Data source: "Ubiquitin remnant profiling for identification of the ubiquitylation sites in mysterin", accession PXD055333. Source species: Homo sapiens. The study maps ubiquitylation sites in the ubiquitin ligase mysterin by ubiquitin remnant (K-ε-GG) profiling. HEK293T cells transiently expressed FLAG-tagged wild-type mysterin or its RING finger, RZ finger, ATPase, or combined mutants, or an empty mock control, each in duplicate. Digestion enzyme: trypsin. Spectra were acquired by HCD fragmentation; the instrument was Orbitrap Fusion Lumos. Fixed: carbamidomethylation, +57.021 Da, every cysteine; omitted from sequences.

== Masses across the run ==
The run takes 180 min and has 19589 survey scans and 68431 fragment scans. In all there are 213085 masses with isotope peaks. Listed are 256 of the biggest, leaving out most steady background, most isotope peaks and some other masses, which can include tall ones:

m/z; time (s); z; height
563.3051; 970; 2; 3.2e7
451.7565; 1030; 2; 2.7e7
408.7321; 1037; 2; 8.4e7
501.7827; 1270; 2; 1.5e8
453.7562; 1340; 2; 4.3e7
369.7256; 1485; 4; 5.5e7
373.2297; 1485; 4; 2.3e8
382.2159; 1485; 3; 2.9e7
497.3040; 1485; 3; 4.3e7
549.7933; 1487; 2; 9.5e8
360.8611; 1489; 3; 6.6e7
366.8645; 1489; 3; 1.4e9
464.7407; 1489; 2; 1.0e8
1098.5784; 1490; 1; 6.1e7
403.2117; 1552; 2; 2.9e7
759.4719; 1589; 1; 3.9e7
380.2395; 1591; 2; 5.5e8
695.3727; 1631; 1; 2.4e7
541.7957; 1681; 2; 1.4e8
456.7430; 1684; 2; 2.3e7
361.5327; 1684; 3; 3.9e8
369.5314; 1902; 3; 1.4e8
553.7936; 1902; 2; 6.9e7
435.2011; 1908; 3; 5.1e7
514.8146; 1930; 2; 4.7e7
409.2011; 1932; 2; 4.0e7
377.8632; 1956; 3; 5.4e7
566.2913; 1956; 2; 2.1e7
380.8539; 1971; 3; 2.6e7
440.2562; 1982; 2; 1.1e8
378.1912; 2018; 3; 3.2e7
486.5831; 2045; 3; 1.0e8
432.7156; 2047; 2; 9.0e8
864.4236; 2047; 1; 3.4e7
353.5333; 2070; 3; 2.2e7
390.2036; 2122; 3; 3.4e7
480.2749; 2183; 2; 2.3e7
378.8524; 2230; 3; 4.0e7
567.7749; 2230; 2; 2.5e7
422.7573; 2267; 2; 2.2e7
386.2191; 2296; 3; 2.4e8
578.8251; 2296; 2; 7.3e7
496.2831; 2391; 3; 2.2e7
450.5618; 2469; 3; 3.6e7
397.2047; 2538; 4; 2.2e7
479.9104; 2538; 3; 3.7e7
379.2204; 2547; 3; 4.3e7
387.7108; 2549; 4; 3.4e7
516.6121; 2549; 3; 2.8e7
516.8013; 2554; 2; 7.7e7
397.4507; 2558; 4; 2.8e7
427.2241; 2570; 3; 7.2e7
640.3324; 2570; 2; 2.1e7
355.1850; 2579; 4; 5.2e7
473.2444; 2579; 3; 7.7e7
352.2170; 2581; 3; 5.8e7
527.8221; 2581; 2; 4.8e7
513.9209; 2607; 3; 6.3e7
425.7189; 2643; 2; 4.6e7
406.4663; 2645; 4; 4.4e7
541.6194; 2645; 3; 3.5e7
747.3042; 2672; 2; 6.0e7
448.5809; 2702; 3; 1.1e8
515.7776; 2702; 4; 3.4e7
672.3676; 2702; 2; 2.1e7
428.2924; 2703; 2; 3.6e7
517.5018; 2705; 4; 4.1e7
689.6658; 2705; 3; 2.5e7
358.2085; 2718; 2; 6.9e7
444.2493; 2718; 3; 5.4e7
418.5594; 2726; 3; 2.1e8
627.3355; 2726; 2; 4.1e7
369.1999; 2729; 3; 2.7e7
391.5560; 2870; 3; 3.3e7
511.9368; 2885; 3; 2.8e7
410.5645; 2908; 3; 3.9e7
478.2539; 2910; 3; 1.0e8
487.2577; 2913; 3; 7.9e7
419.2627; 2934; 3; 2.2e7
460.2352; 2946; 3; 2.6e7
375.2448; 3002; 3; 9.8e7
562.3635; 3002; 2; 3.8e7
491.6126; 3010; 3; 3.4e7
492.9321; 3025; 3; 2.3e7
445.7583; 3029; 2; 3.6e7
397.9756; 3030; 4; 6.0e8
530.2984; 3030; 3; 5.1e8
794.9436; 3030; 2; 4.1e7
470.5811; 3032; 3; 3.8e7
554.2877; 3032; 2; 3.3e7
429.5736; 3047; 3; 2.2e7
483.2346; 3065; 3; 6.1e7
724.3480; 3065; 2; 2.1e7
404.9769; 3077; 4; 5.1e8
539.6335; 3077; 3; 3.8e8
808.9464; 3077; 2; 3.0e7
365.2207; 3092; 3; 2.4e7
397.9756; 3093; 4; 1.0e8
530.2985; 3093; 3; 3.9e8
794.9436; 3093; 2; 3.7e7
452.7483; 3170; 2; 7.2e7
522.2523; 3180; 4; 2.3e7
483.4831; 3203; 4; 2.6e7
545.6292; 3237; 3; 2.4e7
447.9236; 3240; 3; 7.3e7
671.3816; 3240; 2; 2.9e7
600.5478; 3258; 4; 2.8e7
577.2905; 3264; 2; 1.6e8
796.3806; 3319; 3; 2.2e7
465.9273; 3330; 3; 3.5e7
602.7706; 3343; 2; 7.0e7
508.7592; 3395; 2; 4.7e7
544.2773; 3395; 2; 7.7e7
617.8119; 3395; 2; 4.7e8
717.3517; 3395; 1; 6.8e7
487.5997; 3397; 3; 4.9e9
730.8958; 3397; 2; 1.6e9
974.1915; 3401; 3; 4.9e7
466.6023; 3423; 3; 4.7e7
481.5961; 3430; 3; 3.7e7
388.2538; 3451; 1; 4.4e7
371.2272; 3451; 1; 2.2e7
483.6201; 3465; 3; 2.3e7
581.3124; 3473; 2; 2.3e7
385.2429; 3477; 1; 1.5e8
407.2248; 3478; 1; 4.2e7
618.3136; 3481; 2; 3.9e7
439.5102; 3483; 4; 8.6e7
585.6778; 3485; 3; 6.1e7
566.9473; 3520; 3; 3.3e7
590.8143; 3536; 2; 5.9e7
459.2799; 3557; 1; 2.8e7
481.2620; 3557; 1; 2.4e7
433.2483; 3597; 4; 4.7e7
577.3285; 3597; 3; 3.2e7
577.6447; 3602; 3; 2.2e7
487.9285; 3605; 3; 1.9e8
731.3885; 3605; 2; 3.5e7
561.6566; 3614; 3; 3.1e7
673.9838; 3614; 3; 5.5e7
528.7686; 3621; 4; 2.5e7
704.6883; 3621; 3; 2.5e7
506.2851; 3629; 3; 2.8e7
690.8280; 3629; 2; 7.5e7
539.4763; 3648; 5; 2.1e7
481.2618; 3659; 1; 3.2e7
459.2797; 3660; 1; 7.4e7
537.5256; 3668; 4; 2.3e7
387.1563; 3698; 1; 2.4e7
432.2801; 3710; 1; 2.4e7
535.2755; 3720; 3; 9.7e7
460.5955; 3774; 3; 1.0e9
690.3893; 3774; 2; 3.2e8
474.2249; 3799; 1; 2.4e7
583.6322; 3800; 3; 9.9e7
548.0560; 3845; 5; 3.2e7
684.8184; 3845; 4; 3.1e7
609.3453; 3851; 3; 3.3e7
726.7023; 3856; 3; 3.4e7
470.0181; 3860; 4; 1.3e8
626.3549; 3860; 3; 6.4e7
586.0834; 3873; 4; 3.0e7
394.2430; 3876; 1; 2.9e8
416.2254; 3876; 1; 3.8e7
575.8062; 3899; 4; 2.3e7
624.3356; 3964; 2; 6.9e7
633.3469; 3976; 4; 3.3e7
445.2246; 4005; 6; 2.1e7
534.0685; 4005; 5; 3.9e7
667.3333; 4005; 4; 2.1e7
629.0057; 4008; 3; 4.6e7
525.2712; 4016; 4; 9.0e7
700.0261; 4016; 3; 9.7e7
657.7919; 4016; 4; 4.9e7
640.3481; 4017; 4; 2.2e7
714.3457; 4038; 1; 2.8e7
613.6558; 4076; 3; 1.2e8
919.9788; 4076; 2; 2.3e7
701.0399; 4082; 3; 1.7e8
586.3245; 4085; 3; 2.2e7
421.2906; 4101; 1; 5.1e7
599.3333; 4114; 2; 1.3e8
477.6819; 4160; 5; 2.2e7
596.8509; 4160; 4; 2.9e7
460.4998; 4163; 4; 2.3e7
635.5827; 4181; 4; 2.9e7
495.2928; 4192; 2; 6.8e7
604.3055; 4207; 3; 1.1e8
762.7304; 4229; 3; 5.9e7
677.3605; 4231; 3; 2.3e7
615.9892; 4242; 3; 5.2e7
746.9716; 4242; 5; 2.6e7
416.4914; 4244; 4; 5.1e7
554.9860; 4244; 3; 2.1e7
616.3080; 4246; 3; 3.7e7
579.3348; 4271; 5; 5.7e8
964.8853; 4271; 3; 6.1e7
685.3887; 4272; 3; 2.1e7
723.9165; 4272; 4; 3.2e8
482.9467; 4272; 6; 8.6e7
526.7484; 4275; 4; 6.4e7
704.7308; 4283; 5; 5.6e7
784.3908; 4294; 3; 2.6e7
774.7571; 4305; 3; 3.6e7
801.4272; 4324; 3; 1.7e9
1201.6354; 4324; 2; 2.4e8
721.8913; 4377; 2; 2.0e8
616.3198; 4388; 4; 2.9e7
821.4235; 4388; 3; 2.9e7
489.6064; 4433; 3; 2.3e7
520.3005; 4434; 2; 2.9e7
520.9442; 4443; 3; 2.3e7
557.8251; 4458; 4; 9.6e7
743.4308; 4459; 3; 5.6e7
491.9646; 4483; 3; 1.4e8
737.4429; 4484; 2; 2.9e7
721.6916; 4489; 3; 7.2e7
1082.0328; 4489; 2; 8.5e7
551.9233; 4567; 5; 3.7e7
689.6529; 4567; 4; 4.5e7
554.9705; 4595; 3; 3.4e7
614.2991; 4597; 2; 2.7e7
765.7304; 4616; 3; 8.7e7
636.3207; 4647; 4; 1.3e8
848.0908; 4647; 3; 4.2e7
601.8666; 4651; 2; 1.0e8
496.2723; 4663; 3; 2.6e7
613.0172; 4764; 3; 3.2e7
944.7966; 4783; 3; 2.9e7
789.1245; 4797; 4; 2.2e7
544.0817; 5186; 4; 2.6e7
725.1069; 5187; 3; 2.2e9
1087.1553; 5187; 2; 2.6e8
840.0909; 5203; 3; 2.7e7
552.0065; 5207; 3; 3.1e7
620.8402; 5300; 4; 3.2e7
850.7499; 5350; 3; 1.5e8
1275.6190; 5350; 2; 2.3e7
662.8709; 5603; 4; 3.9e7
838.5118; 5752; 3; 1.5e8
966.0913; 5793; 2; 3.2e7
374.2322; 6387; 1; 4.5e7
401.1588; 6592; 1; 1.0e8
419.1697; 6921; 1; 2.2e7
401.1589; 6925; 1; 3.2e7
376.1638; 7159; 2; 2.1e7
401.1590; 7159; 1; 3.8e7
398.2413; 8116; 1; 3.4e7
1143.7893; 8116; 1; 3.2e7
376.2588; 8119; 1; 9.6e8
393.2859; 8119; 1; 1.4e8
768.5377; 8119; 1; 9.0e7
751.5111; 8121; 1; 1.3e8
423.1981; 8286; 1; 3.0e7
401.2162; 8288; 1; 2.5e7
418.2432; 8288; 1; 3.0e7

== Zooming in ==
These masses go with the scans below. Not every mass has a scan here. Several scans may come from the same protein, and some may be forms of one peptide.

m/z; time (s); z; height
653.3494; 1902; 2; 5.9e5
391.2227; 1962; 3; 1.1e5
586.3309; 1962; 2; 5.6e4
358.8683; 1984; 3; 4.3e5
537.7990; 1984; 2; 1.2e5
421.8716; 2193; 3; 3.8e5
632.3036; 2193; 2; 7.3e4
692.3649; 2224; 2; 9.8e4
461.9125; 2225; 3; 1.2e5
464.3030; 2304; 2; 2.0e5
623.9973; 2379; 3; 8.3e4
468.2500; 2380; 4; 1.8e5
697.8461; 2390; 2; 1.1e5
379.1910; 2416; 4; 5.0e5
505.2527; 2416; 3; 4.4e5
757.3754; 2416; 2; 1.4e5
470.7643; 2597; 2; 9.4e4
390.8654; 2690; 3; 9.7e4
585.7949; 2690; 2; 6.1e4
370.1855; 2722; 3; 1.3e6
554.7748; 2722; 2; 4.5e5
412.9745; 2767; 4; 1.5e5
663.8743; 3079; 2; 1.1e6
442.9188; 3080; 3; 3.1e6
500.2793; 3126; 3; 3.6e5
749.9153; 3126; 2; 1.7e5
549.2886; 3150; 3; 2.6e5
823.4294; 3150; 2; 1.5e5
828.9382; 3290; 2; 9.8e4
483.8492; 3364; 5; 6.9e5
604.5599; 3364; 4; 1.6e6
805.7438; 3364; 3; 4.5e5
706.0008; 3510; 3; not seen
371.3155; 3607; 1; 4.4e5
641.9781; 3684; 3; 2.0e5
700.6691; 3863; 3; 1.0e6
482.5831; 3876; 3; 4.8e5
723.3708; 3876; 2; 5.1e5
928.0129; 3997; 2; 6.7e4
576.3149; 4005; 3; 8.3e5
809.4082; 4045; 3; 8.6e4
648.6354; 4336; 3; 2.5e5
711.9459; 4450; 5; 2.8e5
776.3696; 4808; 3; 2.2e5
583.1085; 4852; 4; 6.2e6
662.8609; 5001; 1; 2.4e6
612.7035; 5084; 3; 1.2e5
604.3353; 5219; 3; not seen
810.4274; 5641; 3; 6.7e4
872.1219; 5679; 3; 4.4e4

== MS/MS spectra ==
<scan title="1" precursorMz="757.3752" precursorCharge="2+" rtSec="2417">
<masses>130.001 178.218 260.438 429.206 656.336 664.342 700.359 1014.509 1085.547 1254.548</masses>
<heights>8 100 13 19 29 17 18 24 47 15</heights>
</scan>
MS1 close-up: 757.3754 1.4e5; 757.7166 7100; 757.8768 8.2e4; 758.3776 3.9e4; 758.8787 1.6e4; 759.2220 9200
Best match: DAK[+114.0429]ACVVHGSDLK, high
Explained peaks: 429.206 -> b3, 656.336 -> y6, 664.342 -> y11^2, 1014.509 -> y9, 1085.547 -> y10, 1254.548 -> b11

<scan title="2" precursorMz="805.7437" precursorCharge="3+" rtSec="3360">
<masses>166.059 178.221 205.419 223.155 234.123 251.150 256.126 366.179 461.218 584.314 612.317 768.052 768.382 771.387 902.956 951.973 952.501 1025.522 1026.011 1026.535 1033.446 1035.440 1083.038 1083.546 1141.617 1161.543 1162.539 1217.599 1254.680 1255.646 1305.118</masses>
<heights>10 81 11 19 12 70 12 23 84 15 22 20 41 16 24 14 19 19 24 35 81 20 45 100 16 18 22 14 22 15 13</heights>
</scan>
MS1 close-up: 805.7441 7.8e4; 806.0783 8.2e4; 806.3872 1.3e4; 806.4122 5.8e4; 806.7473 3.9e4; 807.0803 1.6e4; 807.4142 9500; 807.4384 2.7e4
Best match: LHDFVSK[+114.0429]TVIKPESCVPCGK, high
Explained peaks: 223.155 -> a2, 251.150 -> b2, 366.179 -> b3, 461.218 -> y4, 612.317 -> b5, 768.052 -> y19^3, 768.382 -> y19^3 13C, 1025.522 -> y17^2, 1026.535 -> b17^2, 1033.446 -> y9, 1083.038 -> y18^2, 1083.546 -> y18^2 13C, 1141.617 -> b9, 1161.543 -> y10, 1162.539 -> y10 13C, 1254.680 -> b10

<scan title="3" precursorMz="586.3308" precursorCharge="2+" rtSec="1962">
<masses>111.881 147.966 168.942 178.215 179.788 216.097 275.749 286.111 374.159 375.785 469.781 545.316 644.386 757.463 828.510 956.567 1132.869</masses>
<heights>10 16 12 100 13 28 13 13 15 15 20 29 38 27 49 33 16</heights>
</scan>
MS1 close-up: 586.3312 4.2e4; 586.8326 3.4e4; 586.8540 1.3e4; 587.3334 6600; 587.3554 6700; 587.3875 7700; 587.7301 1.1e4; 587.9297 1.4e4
Best match: SQQALVQK[+114.0429]R, very high
Explained peaks: 216.097 -> b2, 545.316 -> y3, 644.386 -> y4, 757.463 -> y5, 828.510 -> y6, 956.567 -> y7

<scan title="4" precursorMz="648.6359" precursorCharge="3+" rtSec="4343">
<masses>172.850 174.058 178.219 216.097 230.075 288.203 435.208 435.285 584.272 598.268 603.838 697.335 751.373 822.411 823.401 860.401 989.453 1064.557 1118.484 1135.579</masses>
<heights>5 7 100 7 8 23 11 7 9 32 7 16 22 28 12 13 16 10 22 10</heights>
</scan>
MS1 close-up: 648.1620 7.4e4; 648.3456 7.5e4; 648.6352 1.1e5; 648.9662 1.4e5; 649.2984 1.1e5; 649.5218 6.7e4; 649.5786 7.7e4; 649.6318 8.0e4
Best match: [+42.0106]-MESGAYGAAK[+114.0429]AGGSFDLR, high
Explained peaks: 174.058 -> b1, 216.097 -> internal SGA, 288.203 -> y2, 751.373 -> y7, 822.411 -> y8, 1064.557 -> y9, 1135.579 -> y10

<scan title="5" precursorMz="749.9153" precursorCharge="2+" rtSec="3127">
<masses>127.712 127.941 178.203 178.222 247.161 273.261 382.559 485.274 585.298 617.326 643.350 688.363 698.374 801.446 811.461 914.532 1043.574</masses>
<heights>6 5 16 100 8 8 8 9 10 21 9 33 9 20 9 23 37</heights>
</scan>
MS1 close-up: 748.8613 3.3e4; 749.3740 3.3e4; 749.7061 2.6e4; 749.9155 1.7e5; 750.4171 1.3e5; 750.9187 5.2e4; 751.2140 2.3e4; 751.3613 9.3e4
Best match: VGGK[+114.0429]ELLADQNLK, very high
Explained peaks: 485.274 -> y4-NH3, 585.298 -> b5, 617.326 -> y5, 643.350 -> y10^2, 688.363 -> y6, 698.374 -> b6, 801.446 -> y7, 811.461 -> b7, 914.532 -> y8, 1043.574 -> y9

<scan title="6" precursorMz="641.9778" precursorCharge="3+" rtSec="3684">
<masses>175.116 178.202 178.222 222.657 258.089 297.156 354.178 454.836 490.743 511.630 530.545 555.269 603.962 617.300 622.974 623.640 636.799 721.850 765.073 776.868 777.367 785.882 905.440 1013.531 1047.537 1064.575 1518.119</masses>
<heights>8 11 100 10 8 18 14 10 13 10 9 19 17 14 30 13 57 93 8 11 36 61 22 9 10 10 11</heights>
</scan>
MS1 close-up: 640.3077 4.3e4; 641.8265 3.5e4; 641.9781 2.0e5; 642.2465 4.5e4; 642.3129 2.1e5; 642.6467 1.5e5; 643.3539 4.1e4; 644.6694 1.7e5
Best match: [-17.0265]-QK[+114.0429]QGIYEEYEDIRR, very high
Explained peaks: 175.116 -> y1, 222.657 -> y3^2, 354.178 -> b2, 490.743 -> y7^2, 555.269 -> y8^2, 636.799 -> y9^2, 721.850 -> y11^2, 776.868 -> y12-H2O^2, 777.367 -> y12-NH3^2, 785.882 -> y12^2

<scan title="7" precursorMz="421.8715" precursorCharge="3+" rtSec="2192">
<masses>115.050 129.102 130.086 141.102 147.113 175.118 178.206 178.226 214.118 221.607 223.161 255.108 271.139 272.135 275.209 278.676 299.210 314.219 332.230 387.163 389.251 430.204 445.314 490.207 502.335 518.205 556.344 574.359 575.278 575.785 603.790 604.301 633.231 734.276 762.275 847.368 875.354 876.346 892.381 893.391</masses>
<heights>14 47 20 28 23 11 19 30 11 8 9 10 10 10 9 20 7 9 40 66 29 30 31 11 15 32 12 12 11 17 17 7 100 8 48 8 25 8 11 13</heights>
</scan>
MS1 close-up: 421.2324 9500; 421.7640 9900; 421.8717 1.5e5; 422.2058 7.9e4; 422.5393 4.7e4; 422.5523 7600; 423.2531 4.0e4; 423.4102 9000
Best match: DRDMDELK[+114.0429]K, very high
Explained peaks: 129.102 -> y1-H2O, 130.086 -> y1-NH3, 147.113 -> y1, 255.108 -> b2-NH3, 272.135 -> b2, 387.163 -> b3, 389.251 -> y2, 490.207 -> a4, 502.335 -> y3, 518.205 -> b4, 633.231 -> b5, 734.276 -> a6, 762.275 -> b6, 875.354 -> b7

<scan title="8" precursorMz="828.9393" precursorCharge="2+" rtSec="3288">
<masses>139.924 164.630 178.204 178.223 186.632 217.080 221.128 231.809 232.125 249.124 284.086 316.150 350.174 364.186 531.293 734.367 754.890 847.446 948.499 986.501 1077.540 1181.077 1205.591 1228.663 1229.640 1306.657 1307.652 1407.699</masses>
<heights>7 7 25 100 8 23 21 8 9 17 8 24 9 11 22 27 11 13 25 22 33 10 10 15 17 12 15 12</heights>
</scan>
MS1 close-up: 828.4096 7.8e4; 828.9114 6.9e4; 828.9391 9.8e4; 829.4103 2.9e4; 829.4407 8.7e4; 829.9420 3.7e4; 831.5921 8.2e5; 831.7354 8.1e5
Best match: SEVIK[+114.0429]NNLNPTWK, high
Explained peaks: 217.080 -> b2, 316.150 -> b3, 531.293 -> y4, 986.501 -> y8, 1228.663 -> y9, 1306.657 -> b11-H2O, 1307.652 -> b11-NH3
Likely also present: TFTTQETITNAETAK (2+, m/z 828.41): 249.124 -> b2, 350.174 -> b3, 734.367 -> y7, 847.446 -> y8, 948.499 -> y9, 1077.540 -> y10, 1407.699 -> y13

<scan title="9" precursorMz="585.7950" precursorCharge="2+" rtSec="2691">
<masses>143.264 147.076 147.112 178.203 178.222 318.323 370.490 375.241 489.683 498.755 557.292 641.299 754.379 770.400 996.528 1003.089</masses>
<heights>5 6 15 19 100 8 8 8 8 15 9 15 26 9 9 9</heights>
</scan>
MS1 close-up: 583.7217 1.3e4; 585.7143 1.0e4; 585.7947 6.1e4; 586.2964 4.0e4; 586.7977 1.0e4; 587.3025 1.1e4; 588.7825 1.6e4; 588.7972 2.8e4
Best match: SSK[+114.0429]IMESFK, very high
Explained peaks: 147.076 -> a2, 147.112 -> y1, 498.755 -> y7^2, 641.299 -> y5, 754.379 -> y6, 996.528 -> y7

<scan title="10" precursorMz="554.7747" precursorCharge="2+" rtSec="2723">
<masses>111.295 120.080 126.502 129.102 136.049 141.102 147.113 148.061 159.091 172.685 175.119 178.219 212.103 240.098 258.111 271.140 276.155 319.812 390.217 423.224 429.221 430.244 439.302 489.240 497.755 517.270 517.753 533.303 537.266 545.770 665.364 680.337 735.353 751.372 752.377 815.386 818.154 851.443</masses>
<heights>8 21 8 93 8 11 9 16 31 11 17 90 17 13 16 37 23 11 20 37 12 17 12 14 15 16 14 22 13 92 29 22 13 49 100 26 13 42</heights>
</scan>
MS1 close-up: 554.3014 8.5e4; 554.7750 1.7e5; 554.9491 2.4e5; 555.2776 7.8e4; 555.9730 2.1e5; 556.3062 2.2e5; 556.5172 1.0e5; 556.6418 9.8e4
Best match: QEWK[+114.0429]FKE, very high
Explained peaks: 120.080 -> imm(F), 148.061 -> y1, 159.091 -> imm(W), 240.098 -> b2-H2O, 258.111 -> b2, 276.155 -> y2, 423.224 -> y3, 545.770 -> prec-H2O^2, 665.364 -> y4, 815.386 -> b5-H2O, 851.443 -> y5

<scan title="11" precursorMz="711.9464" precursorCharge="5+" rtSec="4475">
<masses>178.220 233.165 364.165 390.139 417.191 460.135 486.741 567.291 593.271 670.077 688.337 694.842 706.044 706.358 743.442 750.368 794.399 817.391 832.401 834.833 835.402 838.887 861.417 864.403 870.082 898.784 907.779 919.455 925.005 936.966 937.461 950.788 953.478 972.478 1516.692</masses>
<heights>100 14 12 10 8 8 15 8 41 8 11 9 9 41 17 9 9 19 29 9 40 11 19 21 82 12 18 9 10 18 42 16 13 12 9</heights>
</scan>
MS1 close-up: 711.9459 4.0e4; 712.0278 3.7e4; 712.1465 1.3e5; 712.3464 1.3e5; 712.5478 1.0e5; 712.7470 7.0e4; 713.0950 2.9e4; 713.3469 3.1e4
Best match: K[+114.0429]SEIEYYAMLAKTGVHHYSGNNIELGTACGK, low; alternatively KSEIEYYAMLAK[+114.0429]TGVHHYSGNNIELGTACGK, very low
Explained peaks (best match): 364.165 -> y3, 417.191 -> y4-H2O, 567.291 -> b14^3, 593.271 -> y6, 688.337 -> y7-H2O, 706.358 -> y7, 817.391 -> y8-H2O, 835.402 -> y8, 864.403 -> b6, 870.082 -> b22^3, 907.779 -> b23^3, 950.788 -> b24^3

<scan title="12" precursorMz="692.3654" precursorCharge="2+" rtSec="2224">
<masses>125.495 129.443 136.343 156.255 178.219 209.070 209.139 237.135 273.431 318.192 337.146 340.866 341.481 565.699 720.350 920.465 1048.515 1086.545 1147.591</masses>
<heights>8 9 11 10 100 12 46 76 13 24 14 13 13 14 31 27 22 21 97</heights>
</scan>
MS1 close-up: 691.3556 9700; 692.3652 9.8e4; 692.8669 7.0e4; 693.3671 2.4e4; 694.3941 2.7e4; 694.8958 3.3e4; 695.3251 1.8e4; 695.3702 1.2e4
Best match: HVVQSISTQQEK, high
Explained peaks: 209.139 -> a2, 237.135 -> b2, 318.192 -> b3-H2O, 720.350 -> y6, 920.465 -> y8, 1048.515 -> y9, 1147.591 -> y10

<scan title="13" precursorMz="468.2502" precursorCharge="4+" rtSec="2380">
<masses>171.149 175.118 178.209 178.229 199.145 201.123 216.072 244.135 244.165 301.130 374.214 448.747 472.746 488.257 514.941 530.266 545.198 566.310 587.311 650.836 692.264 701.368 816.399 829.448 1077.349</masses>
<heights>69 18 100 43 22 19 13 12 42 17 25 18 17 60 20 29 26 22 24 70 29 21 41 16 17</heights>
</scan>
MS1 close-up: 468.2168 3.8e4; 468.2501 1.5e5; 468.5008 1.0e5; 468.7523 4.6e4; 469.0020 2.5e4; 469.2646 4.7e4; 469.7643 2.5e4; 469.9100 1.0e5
Best match: VVEK[+114.0429]GAIDKDNVNQAR, very high
Explained peaks: 171.149 -> a2, 175.118 -> y1, 199.145 -> b2, 374.214 -> y3, 472.746 -> y8^2, 488.257 -> y4, 514.941 -> y13^3, 530.266 -> y9^2, 650.836 -> y12^2, 701.368 -> y6, 816.399 -> y7

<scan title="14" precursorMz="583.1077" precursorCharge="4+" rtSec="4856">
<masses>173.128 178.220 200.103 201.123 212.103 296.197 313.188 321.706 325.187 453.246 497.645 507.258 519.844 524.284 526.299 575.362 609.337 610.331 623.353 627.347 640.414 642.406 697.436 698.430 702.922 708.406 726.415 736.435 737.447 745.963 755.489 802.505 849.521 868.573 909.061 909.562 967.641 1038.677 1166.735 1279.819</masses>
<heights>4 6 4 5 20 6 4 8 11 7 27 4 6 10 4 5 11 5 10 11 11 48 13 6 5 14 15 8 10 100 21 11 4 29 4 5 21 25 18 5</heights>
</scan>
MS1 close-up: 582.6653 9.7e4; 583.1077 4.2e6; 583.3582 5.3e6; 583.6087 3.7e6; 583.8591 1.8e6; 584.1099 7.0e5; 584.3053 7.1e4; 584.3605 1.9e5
Best match: not identified

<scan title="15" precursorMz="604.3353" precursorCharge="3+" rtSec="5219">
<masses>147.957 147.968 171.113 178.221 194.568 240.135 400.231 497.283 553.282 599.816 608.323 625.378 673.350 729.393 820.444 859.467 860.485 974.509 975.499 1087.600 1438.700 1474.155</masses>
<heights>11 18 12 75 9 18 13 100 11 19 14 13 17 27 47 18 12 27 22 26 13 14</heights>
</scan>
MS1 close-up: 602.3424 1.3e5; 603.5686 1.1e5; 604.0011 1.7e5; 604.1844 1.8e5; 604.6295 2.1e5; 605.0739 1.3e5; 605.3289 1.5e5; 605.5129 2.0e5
Best match: no confident match

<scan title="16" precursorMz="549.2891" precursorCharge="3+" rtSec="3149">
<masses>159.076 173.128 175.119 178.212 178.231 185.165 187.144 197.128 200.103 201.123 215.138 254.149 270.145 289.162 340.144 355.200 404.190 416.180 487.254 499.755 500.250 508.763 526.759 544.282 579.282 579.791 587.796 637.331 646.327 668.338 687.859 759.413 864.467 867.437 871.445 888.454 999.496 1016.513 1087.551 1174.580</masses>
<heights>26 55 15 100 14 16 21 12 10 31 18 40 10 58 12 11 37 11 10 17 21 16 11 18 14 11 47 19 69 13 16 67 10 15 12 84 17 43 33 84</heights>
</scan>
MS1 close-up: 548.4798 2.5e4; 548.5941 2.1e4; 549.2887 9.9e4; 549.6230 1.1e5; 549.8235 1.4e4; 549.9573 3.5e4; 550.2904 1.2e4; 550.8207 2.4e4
Best match: GTITVSAQELK[+114.0429]DNR, very high
Explained peaks: 159.076 -> b2, 173.128 -> internal TV-CO, 175.119 -> y1, 187.144 -> internal TI-CO, 197.128 -> internal TI-H2O, 200.103 -> internal AQ, 201.123 -> internal TV, 215.138 -> internal TI, 254.149 -> b3-H2O, 289.162 -> y2, 355.200 -> b4-H2O, 404.190 -> y3, 416.180 -> internal SAQE, 499.755 -> y7-H2O^2, 500.250 -> y7-NH3^2, 508.763 -> y7^2, 544.282 -> y8^2, 579.282 -> y9-NH3^2, 587.796 -> y9^2, 637.331 -> y10^2, 646.327 -> y4, 687.859 -> y11^2, 759.413 -> y5, 888.454 -> y6, 999.496 -> y7-NH3, 1016.513 -> y7, 1087.551 -> y8, 1174.580 -> y9

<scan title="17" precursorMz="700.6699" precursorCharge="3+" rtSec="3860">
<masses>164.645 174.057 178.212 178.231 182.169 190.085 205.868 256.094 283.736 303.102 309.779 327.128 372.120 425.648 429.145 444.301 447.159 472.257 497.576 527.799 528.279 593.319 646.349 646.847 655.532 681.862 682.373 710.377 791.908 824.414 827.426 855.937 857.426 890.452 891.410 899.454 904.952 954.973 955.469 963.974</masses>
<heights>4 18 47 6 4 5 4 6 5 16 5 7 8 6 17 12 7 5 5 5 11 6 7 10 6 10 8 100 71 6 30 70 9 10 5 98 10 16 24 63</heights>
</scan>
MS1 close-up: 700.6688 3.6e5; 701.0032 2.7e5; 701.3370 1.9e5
Best match: [+42.0106]-MESGAYGAAK[+114.0429]AGGSFDLRR, very high
Explained peaks: 174.057 -> b1, 303.102 -> b2, 372.120 -> b3-H2O, 429.145 -> b4-H2O, 444.301 -> y3, 447.159 -> b4, 646.349 -> y11^2, 646.847 -> y11^2 13C, 681.862 -> y12^2, 710.377 -> y13^2, 791.908 -> y14^2, 827.426 -> y15^2, 855.937 -> y16^2, 890.452 -> y8-NH3, 899.454 -> y17^2, 954.973 -> y18-H2O^2, 955.469 -> y18-NH3^2, 963.974 -> y18^2

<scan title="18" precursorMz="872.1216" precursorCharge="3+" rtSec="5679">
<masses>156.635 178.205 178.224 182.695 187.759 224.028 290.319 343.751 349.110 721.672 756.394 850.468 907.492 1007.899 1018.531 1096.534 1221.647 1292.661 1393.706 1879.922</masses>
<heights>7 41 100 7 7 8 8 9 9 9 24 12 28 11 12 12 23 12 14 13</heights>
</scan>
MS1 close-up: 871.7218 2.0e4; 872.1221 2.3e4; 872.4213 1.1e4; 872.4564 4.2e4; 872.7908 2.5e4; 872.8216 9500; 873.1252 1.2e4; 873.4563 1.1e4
Best match: K[+114.0429]AAELEPDQLLAWQGLANLYEK, high
Explained peaks: 756.394 -> b6, 850.468 -> y7, 907.492 -> y8, 1018.531 -> y9-NH3, 1096.534 -> b9, 1221.647 -> y10, 1292.661 -> y11

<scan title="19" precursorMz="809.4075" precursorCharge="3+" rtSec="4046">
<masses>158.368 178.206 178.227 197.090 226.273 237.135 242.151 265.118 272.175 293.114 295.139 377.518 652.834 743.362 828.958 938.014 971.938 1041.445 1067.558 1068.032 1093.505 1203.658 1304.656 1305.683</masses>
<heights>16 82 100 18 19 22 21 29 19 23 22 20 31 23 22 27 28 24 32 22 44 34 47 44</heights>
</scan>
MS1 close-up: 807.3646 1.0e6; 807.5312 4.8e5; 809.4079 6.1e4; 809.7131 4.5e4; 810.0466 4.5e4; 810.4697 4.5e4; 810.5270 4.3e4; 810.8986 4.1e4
Best match: EYMESLQLKPGEVIYKCPK[+114.0429], low; alternatively EYMESLQLKPGEVIYK[+114.0429]CPK, very low
Explained peaks (best match): 265.118 -> a2, 293.114 -> b2, 652.834 -> y10^2, 828.958 -> y13-NH3^2, 1067.558 -> y17^2, 1304.656 -> y10

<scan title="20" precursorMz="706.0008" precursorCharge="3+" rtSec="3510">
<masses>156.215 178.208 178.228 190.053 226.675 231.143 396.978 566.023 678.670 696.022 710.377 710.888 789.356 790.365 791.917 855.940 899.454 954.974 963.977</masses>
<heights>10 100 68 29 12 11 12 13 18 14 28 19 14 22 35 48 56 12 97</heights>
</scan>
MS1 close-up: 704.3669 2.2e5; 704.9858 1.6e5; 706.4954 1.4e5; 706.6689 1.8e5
Compared with scan 17, the neutral mass is about 15.99 Da heavier. Recurring here: scan 17's y13^2, y14^2, y16^2, y17^2 and y18^2. Shifted by that mass: scan 17's b1 to 190.053.
Best match: [+42.0106]-M[+15.9949]ESGAYGAAK[+114.0429]AGGSFDLRR, high
Explained peaks: 190.053 -> b1, 710.377 -> y13^2, 791.917 -> y14^2, 855.940 -> y16^2, 899.454 -> y17^2, 954.974 -> y18-H2O^2, 963.977 -> y18^2

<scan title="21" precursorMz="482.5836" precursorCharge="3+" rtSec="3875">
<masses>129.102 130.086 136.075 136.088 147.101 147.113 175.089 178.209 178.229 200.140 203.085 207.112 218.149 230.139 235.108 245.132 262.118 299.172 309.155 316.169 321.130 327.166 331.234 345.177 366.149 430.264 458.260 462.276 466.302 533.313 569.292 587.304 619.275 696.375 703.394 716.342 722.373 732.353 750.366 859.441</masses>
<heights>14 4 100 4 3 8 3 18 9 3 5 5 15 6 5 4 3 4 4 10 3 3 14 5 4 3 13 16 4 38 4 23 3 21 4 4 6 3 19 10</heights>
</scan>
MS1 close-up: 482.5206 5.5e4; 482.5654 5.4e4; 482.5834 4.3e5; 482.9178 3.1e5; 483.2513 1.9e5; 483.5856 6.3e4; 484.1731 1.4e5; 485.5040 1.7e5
Best match: KSEIEYYAMLAK, very high
Explained peaks: 129.102 -> y1-H2O, 130.086 -> y1-NH3, 136.075 -> imm(Y), 147.113 -> y1, 175.089 -> internal AM-CO, 200.140 -> y2-H2O, 203.085 -> internal AM, 207.112 -> internal YA-CO, 218.149 -> y2, 235.108 -> internal YA, 245.132 -> internal ML, 316.169 -> internal AML, 327.166 -> b3-H2O, 331.234 -> y3, 345.177 -> b3, 366.149 -> internal YAM, 430.264 -> a4, 458.260 -> b4, 462.276 -> y4, 533.313 -> y5, 569.292 -> b5-H2O, 587.304 -> b5, 696.375 -> y6, 722.373 -> a6, 732.353 -> b6-H2O, 750.366 -> b6, 859.441 -> y7

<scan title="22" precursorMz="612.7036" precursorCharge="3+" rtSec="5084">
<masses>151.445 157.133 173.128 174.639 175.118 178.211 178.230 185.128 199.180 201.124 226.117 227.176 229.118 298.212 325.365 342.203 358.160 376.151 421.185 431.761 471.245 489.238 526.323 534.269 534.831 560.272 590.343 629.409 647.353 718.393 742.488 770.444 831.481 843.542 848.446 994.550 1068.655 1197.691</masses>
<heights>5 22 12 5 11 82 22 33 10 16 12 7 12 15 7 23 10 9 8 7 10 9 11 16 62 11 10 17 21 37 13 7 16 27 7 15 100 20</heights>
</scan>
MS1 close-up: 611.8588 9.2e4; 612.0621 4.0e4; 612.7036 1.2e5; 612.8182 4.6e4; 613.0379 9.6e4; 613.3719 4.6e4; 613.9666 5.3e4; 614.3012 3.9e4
Best match: IAILDIEPQTLK[+114.0429]IVR, very high
Explained peaks: 157.133 -> a2, 175.118 -> y1, 185.128 -> b2, 199.180 -> internal IL-CO, 201.124 -> internal LD-CO, 226.117 -> internal PQ, 227.176 -> internal IL, 229.118 -> internal LD, 298.212 -> b3, 342.203 -> internal ILD, 358.160 -> internal DIE, 471.245 -> internal LDIE, 526.323 -> b5, 534.831 -> y8^2, 590.343 -> y9-H2O^2, 629.409 -> y4, 742.488 -> y5, 831.481 -> b14^2, 843.542 -> y6, 1068.655 -> y8, 1197.691 -> y9

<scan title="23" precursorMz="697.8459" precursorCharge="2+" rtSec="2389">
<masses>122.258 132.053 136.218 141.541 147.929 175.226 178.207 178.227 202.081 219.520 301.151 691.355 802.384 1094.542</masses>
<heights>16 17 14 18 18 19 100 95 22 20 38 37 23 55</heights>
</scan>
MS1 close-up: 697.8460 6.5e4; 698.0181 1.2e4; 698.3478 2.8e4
Best match: NSVFQQGMK[+114.0429]NK, moderate; alternatively NSVFQQGMKNK[+114.0429], very low
Explained peaks (best match): 202.081 -> b2, 301.151 -> b3, 691.355 -> y5, 802.384 -> y6-NH3, 1094.542 -> y8

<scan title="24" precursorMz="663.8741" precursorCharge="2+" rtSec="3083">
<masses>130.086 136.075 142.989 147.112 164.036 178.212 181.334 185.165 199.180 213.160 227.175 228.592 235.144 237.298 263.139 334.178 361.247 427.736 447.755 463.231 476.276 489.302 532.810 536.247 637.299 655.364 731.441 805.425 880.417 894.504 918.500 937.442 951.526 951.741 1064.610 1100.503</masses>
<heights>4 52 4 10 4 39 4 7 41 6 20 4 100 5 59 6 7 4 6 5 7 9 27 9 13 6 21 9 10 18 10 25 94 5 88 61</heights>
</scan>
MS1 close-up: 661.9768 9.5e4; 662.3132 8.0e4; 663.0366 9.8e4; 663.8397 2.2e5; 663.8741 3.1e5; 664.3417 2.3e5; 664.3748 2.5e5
Best match: YVLGYK[+114.0429]QTLK, very high
Explained peaks: 130.086 -> y1-NH3, 136.075 -> imm(Y), 147.112 -> y1, 185.165 -> internal VL-CO, 213.160 -> internal VL, 235.144 -> a2, 263.139 -> b2, 334.178 -> internal LGY, 361.247 -> y3, 447.755 -> y6^2, 463.231 -> internal GYK[+114.0429], 489.302 -> y4, 532.810 -> y8^2, 655.364 -> prec-NH3^2, 731.441 -> y5, 894.504 -> y6, 951.526 -> y7, 1064.610 -> y8
Likely also present: IIYGGSVTGATCK (2+, m/z 663.84): 227.175 -> b2, 536.247 -> y5, 637.299 -> y6, 880.417 -> y9, 937.442 -> y10, 1100.503 -> y11

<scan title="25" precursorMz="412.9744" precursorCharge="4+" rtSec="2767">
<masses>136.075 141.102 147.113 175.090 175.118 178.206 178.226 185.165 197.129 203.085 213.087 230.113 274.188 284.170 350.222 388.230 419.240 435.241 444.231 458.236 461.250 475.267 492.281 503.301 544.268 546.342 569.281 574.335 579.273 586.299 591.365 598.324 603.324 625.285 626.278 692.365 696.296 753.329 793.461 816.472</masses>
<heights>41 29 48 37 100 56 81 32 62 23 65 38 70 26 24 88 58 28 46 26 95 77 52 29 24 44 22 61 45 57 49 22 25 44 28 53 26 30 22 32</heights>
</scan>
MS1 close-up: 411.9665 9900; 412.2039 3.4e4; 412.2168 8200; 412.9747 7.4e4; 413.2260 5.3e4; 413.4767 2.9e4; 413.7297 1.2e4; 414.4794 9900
Best match: ELVHIK[+114.0429]PDQSNVR, high
Explained peaks: 175.118 -> y1, 274.188 -> y2, 350.222 -> internal LVH, 388.230 -> y3, 458.236 -> y4-NH3, 461.250 -> b4-H2O, 475.267 -> y4, 574.335 -> b5-H2O, 586.299 -> y5-NH3, 603.324 -> y5, 816.472 -> b6-H2O

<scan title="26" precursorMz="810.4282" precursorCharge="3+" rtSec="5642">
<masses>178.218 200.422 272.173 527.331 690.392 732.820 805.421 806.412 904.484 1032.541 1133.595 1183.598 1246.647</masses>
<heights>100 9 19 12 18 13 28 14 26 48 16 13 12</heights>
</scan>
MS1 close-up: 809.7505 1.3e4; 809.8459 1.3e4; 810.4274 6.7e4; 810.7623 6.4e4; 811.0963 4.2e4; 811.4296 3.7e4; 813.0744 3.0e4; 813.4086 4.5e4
Best match: EENAK[+114.0429]AALLELTGAVDYAAIPR, high
Explained peaks: 272.173 -> y2, 527.331 -> y5, 690.392 -> y6, 805.421 -> y7, 904.484 -> y8, 1032.541 -> y10, 1133.595 -> y11, 1183.598 -> b10

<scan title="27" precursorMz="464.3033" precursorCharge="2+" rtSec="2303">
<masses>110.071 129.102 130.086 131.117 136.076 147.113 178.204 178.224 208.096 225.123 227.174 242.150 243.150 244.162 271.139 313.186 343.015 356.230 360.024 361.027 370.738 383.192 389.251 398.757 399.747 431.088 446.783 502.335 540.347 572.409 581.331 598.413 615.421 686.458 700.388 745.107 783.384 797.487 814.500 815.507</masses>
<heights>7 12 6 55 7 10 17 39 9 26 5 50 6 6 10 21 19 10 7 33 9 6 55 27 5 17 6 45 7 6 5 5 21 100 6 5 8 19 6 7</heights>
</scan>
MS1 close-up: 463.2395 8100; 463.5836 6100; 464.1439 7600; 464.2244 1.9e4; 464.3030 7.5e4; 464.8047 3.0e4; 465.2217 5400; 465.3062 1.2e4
Best match: LQAIIK[+114.0429]K, very high
Explained peaks: 129.102 -> y1-H2O, 130.086 -> y1-NH3, 147.113 -> y1, 225.123 -> b2-NH3, 227.174 -> internal II, 242.150 -> b2, 313.186 -> b3, 356.230 -> internal IK[+114.0429], 389.251 -> y2, 502.335 -> y3, 540.347 -> internal AIIK[+114.0429], 615.421 -> y4, 686.458 -> y5, 797.487 -> y6-NH3

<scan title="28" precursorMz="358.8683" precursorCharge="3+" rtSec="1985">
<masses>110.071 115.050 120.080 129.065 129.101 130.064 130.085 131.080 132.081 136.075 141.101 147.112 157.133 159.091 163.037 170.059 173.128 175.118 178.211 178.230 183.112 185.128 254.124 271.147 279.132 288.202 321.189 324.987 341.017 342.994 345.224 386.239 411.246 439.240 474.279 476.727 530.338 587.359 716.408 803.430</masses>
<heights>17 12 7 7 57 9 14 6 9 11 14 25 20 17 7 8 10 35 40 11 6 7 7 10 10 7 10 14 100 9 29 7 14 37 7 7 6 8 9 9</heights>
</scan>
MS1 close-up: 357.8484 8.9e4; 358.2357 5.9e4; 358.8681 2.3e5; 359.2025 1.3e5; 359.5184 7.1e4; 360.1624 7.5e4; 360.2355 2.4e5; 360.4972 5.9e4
Best match: LASSEK[+114.0429]GIR, very high
Explained peaks: 157.133 -> a2, 175.118 -> y1, 185.128 -> b2, 288.202 -> y2, 345.224 -> y3, 587.359 -> y4, 716.408 -> y5, 803.430 -> y6

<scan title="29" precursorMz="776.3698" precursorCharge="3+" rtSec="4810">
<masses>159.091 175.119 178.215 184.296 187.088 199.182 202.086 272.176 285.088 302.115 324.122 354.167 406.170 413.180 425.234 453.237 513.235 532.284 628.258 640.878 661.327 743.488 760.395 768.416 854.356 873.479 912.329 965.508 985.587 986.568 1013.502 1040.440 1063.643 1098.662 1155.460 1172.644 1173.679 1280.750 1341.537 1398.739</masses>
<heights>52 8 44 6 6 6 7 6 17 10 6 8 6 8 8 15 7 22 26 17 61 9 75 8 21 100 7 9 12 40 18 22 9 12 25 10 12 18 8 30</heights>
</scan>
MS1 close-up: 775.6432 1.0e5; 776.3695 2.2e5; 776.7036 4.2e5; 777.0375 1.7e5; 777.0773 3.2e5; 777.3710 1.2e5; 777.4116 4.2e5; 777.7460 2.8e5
Best match: WDPTANEDPEWILVEK[+114.0429]DR, very high
Explained peaks: 159.091 -> imm(W), 175.119 -> y1, 302.115 -> b2, 413.180 -> internal PEW, 532.284 -> y3, 628.258 -> internal PTANED, 661.327 -> y4, 760.395 -> y5, 873.479 -> y6, 986.568 -> y7, 1013.502 -> y16^2, 1155.460 -> b10, 1172.644 -> y8, 1341.537 -> b11, 1398.739 -> y10

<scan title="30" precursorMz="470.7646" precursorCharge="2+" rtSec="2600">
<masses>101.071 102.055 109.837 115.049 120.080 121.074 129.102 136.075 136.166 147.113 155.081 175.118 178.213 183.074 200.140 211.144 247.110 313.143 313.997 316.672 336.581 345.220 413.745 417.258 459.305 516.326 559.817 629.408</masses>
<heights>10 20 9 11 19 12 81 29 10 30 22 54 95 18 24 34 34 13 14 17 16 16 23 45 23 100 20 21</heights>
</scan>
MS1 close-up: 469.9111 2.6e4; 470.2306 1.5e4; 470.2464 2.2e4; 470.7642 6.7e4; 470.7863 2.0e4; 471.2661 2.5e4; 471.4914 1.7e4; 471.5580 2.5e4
Best match: [-17.0265]-QAEIVK[+114.0429]R, very high
Explained peaks: 101.071 -> imm(Q), 102.055 -> imm(E), 155.081 -> a2, 175.118 -> y1, 183.074 -> b2, 417.258 -> y2, 516.326 -> y3, 629.408 -> y4

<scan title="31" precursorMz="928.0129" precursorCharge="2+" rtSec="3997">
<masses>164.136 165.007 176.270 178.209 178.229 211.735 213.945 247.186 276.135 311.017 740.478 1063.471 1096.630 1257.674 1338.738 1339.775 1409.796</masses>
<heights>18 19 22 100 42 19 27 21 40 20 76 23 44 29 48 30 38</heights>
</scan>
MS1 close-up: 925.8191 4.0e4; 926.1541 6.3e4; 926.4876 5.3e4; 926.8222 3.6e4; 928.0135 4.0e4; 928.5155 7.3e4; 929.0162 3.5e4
Best match: AVFQANQENLPILK[+114.0429]R, high
Explained peaks: 740.478 -> y5, 1096.630 -> y8, 1338.738 -> y10, 1409.796 -> y11

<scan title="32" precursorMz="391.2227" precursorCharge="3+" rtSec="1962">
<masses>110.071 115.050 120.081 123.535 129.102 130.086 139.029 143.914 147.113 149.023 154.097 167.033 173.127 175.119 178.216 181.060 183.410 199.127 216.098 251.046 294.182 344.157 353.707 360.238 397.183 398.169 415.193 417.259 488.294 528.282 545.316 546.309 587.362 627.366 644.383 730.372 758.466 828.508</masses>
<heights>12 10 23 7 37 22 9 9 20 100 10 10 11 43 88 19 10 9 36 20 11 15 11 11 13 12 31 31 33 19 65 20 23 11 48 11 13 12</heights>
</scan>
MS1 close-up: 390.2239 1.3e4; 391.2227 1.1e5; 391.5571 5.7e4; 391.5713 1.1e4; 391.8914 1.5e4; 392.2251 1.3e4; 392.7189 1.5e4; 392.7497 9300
The same neutral mass as scan 3, in a different charge state and at about the same time. Recurring here: scan 3's b2, y3, y4 and y6.
Best match: SQQALVQK[+114.0429]R, very high
Explained peaks: 175.119 -> y1, 216.098 -> b2, 344.157 -> b3, 397.183 -> b4-H2O, 398.169 -> b4-NH3, 415.193 -> b4, 417.259 -> y2, 528.282 -> b5, 545.316 -> y3, 627.366 -> y4-NH3, 644.383 -> y4, 828.508 -> y6

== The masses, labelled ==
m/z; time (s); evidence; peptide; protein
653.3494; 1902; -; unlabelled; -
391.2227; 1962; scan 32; SQQALVQK[+114.0429]R; ATP5PB
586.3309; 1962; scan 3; SQQALVQK[+114.0429]R; ATP5PB
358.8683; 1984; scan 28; LASSEK[+114.0429]GIR; RRP1B
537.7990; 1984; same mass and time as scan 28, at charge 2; LASSEK[+114.0429]GIR; RRP1B
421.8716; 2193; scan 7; DRDMDELK[+114.0429]K; ATP1A1
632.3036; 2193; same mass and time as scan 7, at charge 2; DRDMDELK[+114.0429]K; ATP1A1
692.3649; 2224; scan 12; HVVQSISTQQEK; ATP5PB
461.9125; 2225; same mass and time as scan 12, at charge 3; HVVQSISTQQEK; ATP5PB
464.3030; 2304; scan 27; LQAIIK[+114.0429]K; RCN2
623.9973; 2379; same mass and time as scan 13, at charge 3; VVEK[+114.0429]GAIDKDNVNQAR; PNMA1
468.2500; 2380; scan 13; VVEK[+114.0429]GAIDKDNVNQAR; PNMA1
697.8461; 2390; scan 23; NSVFQQGMK[+114.0429]NK (site uncertain); ATP1A1 (or a close relative)
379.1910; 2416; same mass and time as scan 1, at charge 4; DAK[+114.0429]ACVVHGSDLK; ATP1A1
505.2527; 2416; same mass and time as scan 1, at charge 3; DAK[+114.0429]ACVVHGSDLK; ATP1A1
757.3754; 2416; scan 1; DAK[+114.0429]ACVVHGSDLK; ATP1A1
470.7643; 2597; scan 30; [-17.0265]-QAEIVK[+114.0429]R; TLE5 (or a close relative)
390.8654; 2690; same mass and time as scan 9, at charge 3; SSK[+114.0429]IMESFK; ATP1A1 (or a close relative)
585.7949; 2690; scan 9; SSK[+114.0429]IMESFK; ATP1A1 (or a close relative)
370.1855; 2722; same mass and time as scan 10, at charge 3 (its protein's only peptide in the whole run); QEWK[+114.0429]FKE; ANAPC11 (rests on one peptide)
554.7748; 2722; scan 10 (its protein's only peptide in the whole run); QEWK[+114.0429]FKE; ANAPC11 (rests on one peptide)
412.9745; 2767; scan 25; ELVHIK[+114.0429]PDQSNVR; SLC12A4
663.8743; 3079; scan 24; YVLGYK[+114.0429]QTLK; RPL30
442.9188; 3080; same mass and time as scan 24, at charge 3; YVLGYK[+114.0429]QTLK; RPL30
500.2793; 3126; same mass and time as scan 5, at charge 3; VGGK[+114.0429]ELLADQNLK; RRP1B
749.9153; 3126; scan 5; VGGK[+114.0429]ELLADQNLK; RRP1B
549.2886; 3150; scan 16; GTITVSAQELK[+114.0429]DNR; CPNE1
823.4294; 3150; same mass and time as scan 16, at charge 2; GTITVSAQELK[+114.0429]DNR; CPNE1
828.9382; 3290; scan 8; SEVIK[+114.0429]NNLNPTWK; CPNE1
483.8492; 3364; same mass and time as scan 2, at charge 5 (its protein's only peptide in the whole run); LHDFVSK[+114.0429]TVIKPESCVPCGK; RACGAP1 (rests on one peptide)
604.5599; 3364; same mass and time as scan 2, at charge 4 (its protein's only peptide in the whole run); LHDFVSK[+114.0429]TVIKPESCVPCGK; RACGAP1 (rests on one peptide)
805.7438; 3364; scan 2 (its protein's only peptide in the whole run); LHDFVSK[+114.0429]TVIKPESCVPCGK; RACGAP1 (rests on one peptide)
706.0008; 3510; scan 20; [+42.0106]-M[+15.9949]ESGAYGAAK[+114.0429]AGGSFDLRR; SYNGR2
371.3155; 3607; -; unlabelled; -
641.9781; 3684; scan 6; [-17.0265]-QK[+114.0429]QGIYEEYEDIRR; PTPN9
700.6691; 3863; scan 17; [+42.0106]-MESGAYGAAK[+114.0429]AGGSFDLRR; SYNGR2
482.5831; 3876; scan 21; KSEIEYYAMLAK; RPL30
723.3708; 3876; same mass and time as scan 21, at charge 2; KSEIEYYAMLAK; RPL30
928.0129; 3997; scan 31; AVFQANQENLPILK[+114.0429]R; ATP1A1
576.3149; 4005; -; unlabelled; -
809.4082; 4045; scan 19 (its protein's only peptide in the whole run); EYMESLQLKPGEVIYKCPK[+114.0429] (only a guess); ZDHHC7, if the peptide is right (rests on one peptide)
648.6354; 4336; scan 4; [+42.0106]-MESGAYGAAK[+114.0429]AGGSFDLR; SYNGR2
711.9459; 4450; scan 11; K[+114.0429]SEIEYYAMLAKTGVHHYSGNNIELGTACGK (only a guess); RPL30, if the peptide is right
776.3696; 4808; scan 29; WDPTANEDPEWILVEK[+114.0429]DR; RCN2
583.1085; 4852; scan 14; unlabelled; -
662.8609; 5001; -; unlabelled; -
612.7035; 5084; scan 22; IAILDIEPQTLK[+114.0429]IVR; MPP1
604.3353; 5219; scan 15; unlabelled; -
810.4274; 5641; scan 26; EENAK[+114.0429]AALLELTGAVDYAAIPR; PNMA1
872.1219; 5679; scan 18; K[+114.0429]AAELEPDQLLAWQGLANLYEK; SKIC3

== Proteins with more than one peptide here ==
- Scans 1, 7, 9, 23 and 31: 5 peptides of Sodium/potassium-transporting ATPase subunit alpha-1 (ATP1A1, P05023). These scans cover residues 29-37, 154-162, 431-445, 659-671 and 942-952 of its 1023 residues. 2 of the peptides could also come from a close relative.
- Scans 3, 12 and 32: 2 peptides of ATP synthase peripheral stalk subunit b, mitochondrial (ATP5PB, P24539). These scans cover residues 155-163 and 222-233 of its 256 residues.
- Scans 4, 17 and 20: 2 peptides of Synaptogyrin-2 (SYNGR2, O43760). These scans cover residues 1-19 of its 224 residues.
- Scans 5 and 28: 2 peptides of Ribosomal RNA processing protein 1 homolog B (RRP1B, Q14684). These scans cover residues 16-24 and 179-191 of its 758 residues.
- Scans 8 and 16: 2 peptides of Copine-1 (CPNE1, Q99829). These scans cover residues 125-138 and 178-190 of its 537 residues.
- Scans 13 and 26: 2 peptides of Paraneoplastic antigen Ma1 (PNMA1, Q8ND90). These scans cover residues 58-79 and 275-290 of its 353 residues.
- Scans 21 and 24: 2 peptides of Large ribosomal subunit protein eL30 (RPL30, P62888). These scans cover residues 27-36 and 57-68 of its 115 residues. Scan 11 may belong here too.
- Scans 27 and 29: 2 peptides of Reticulocalbin-2 (RCN2, Q14257). These scans cover residues 66-72 and 217-234 of its 317 residues.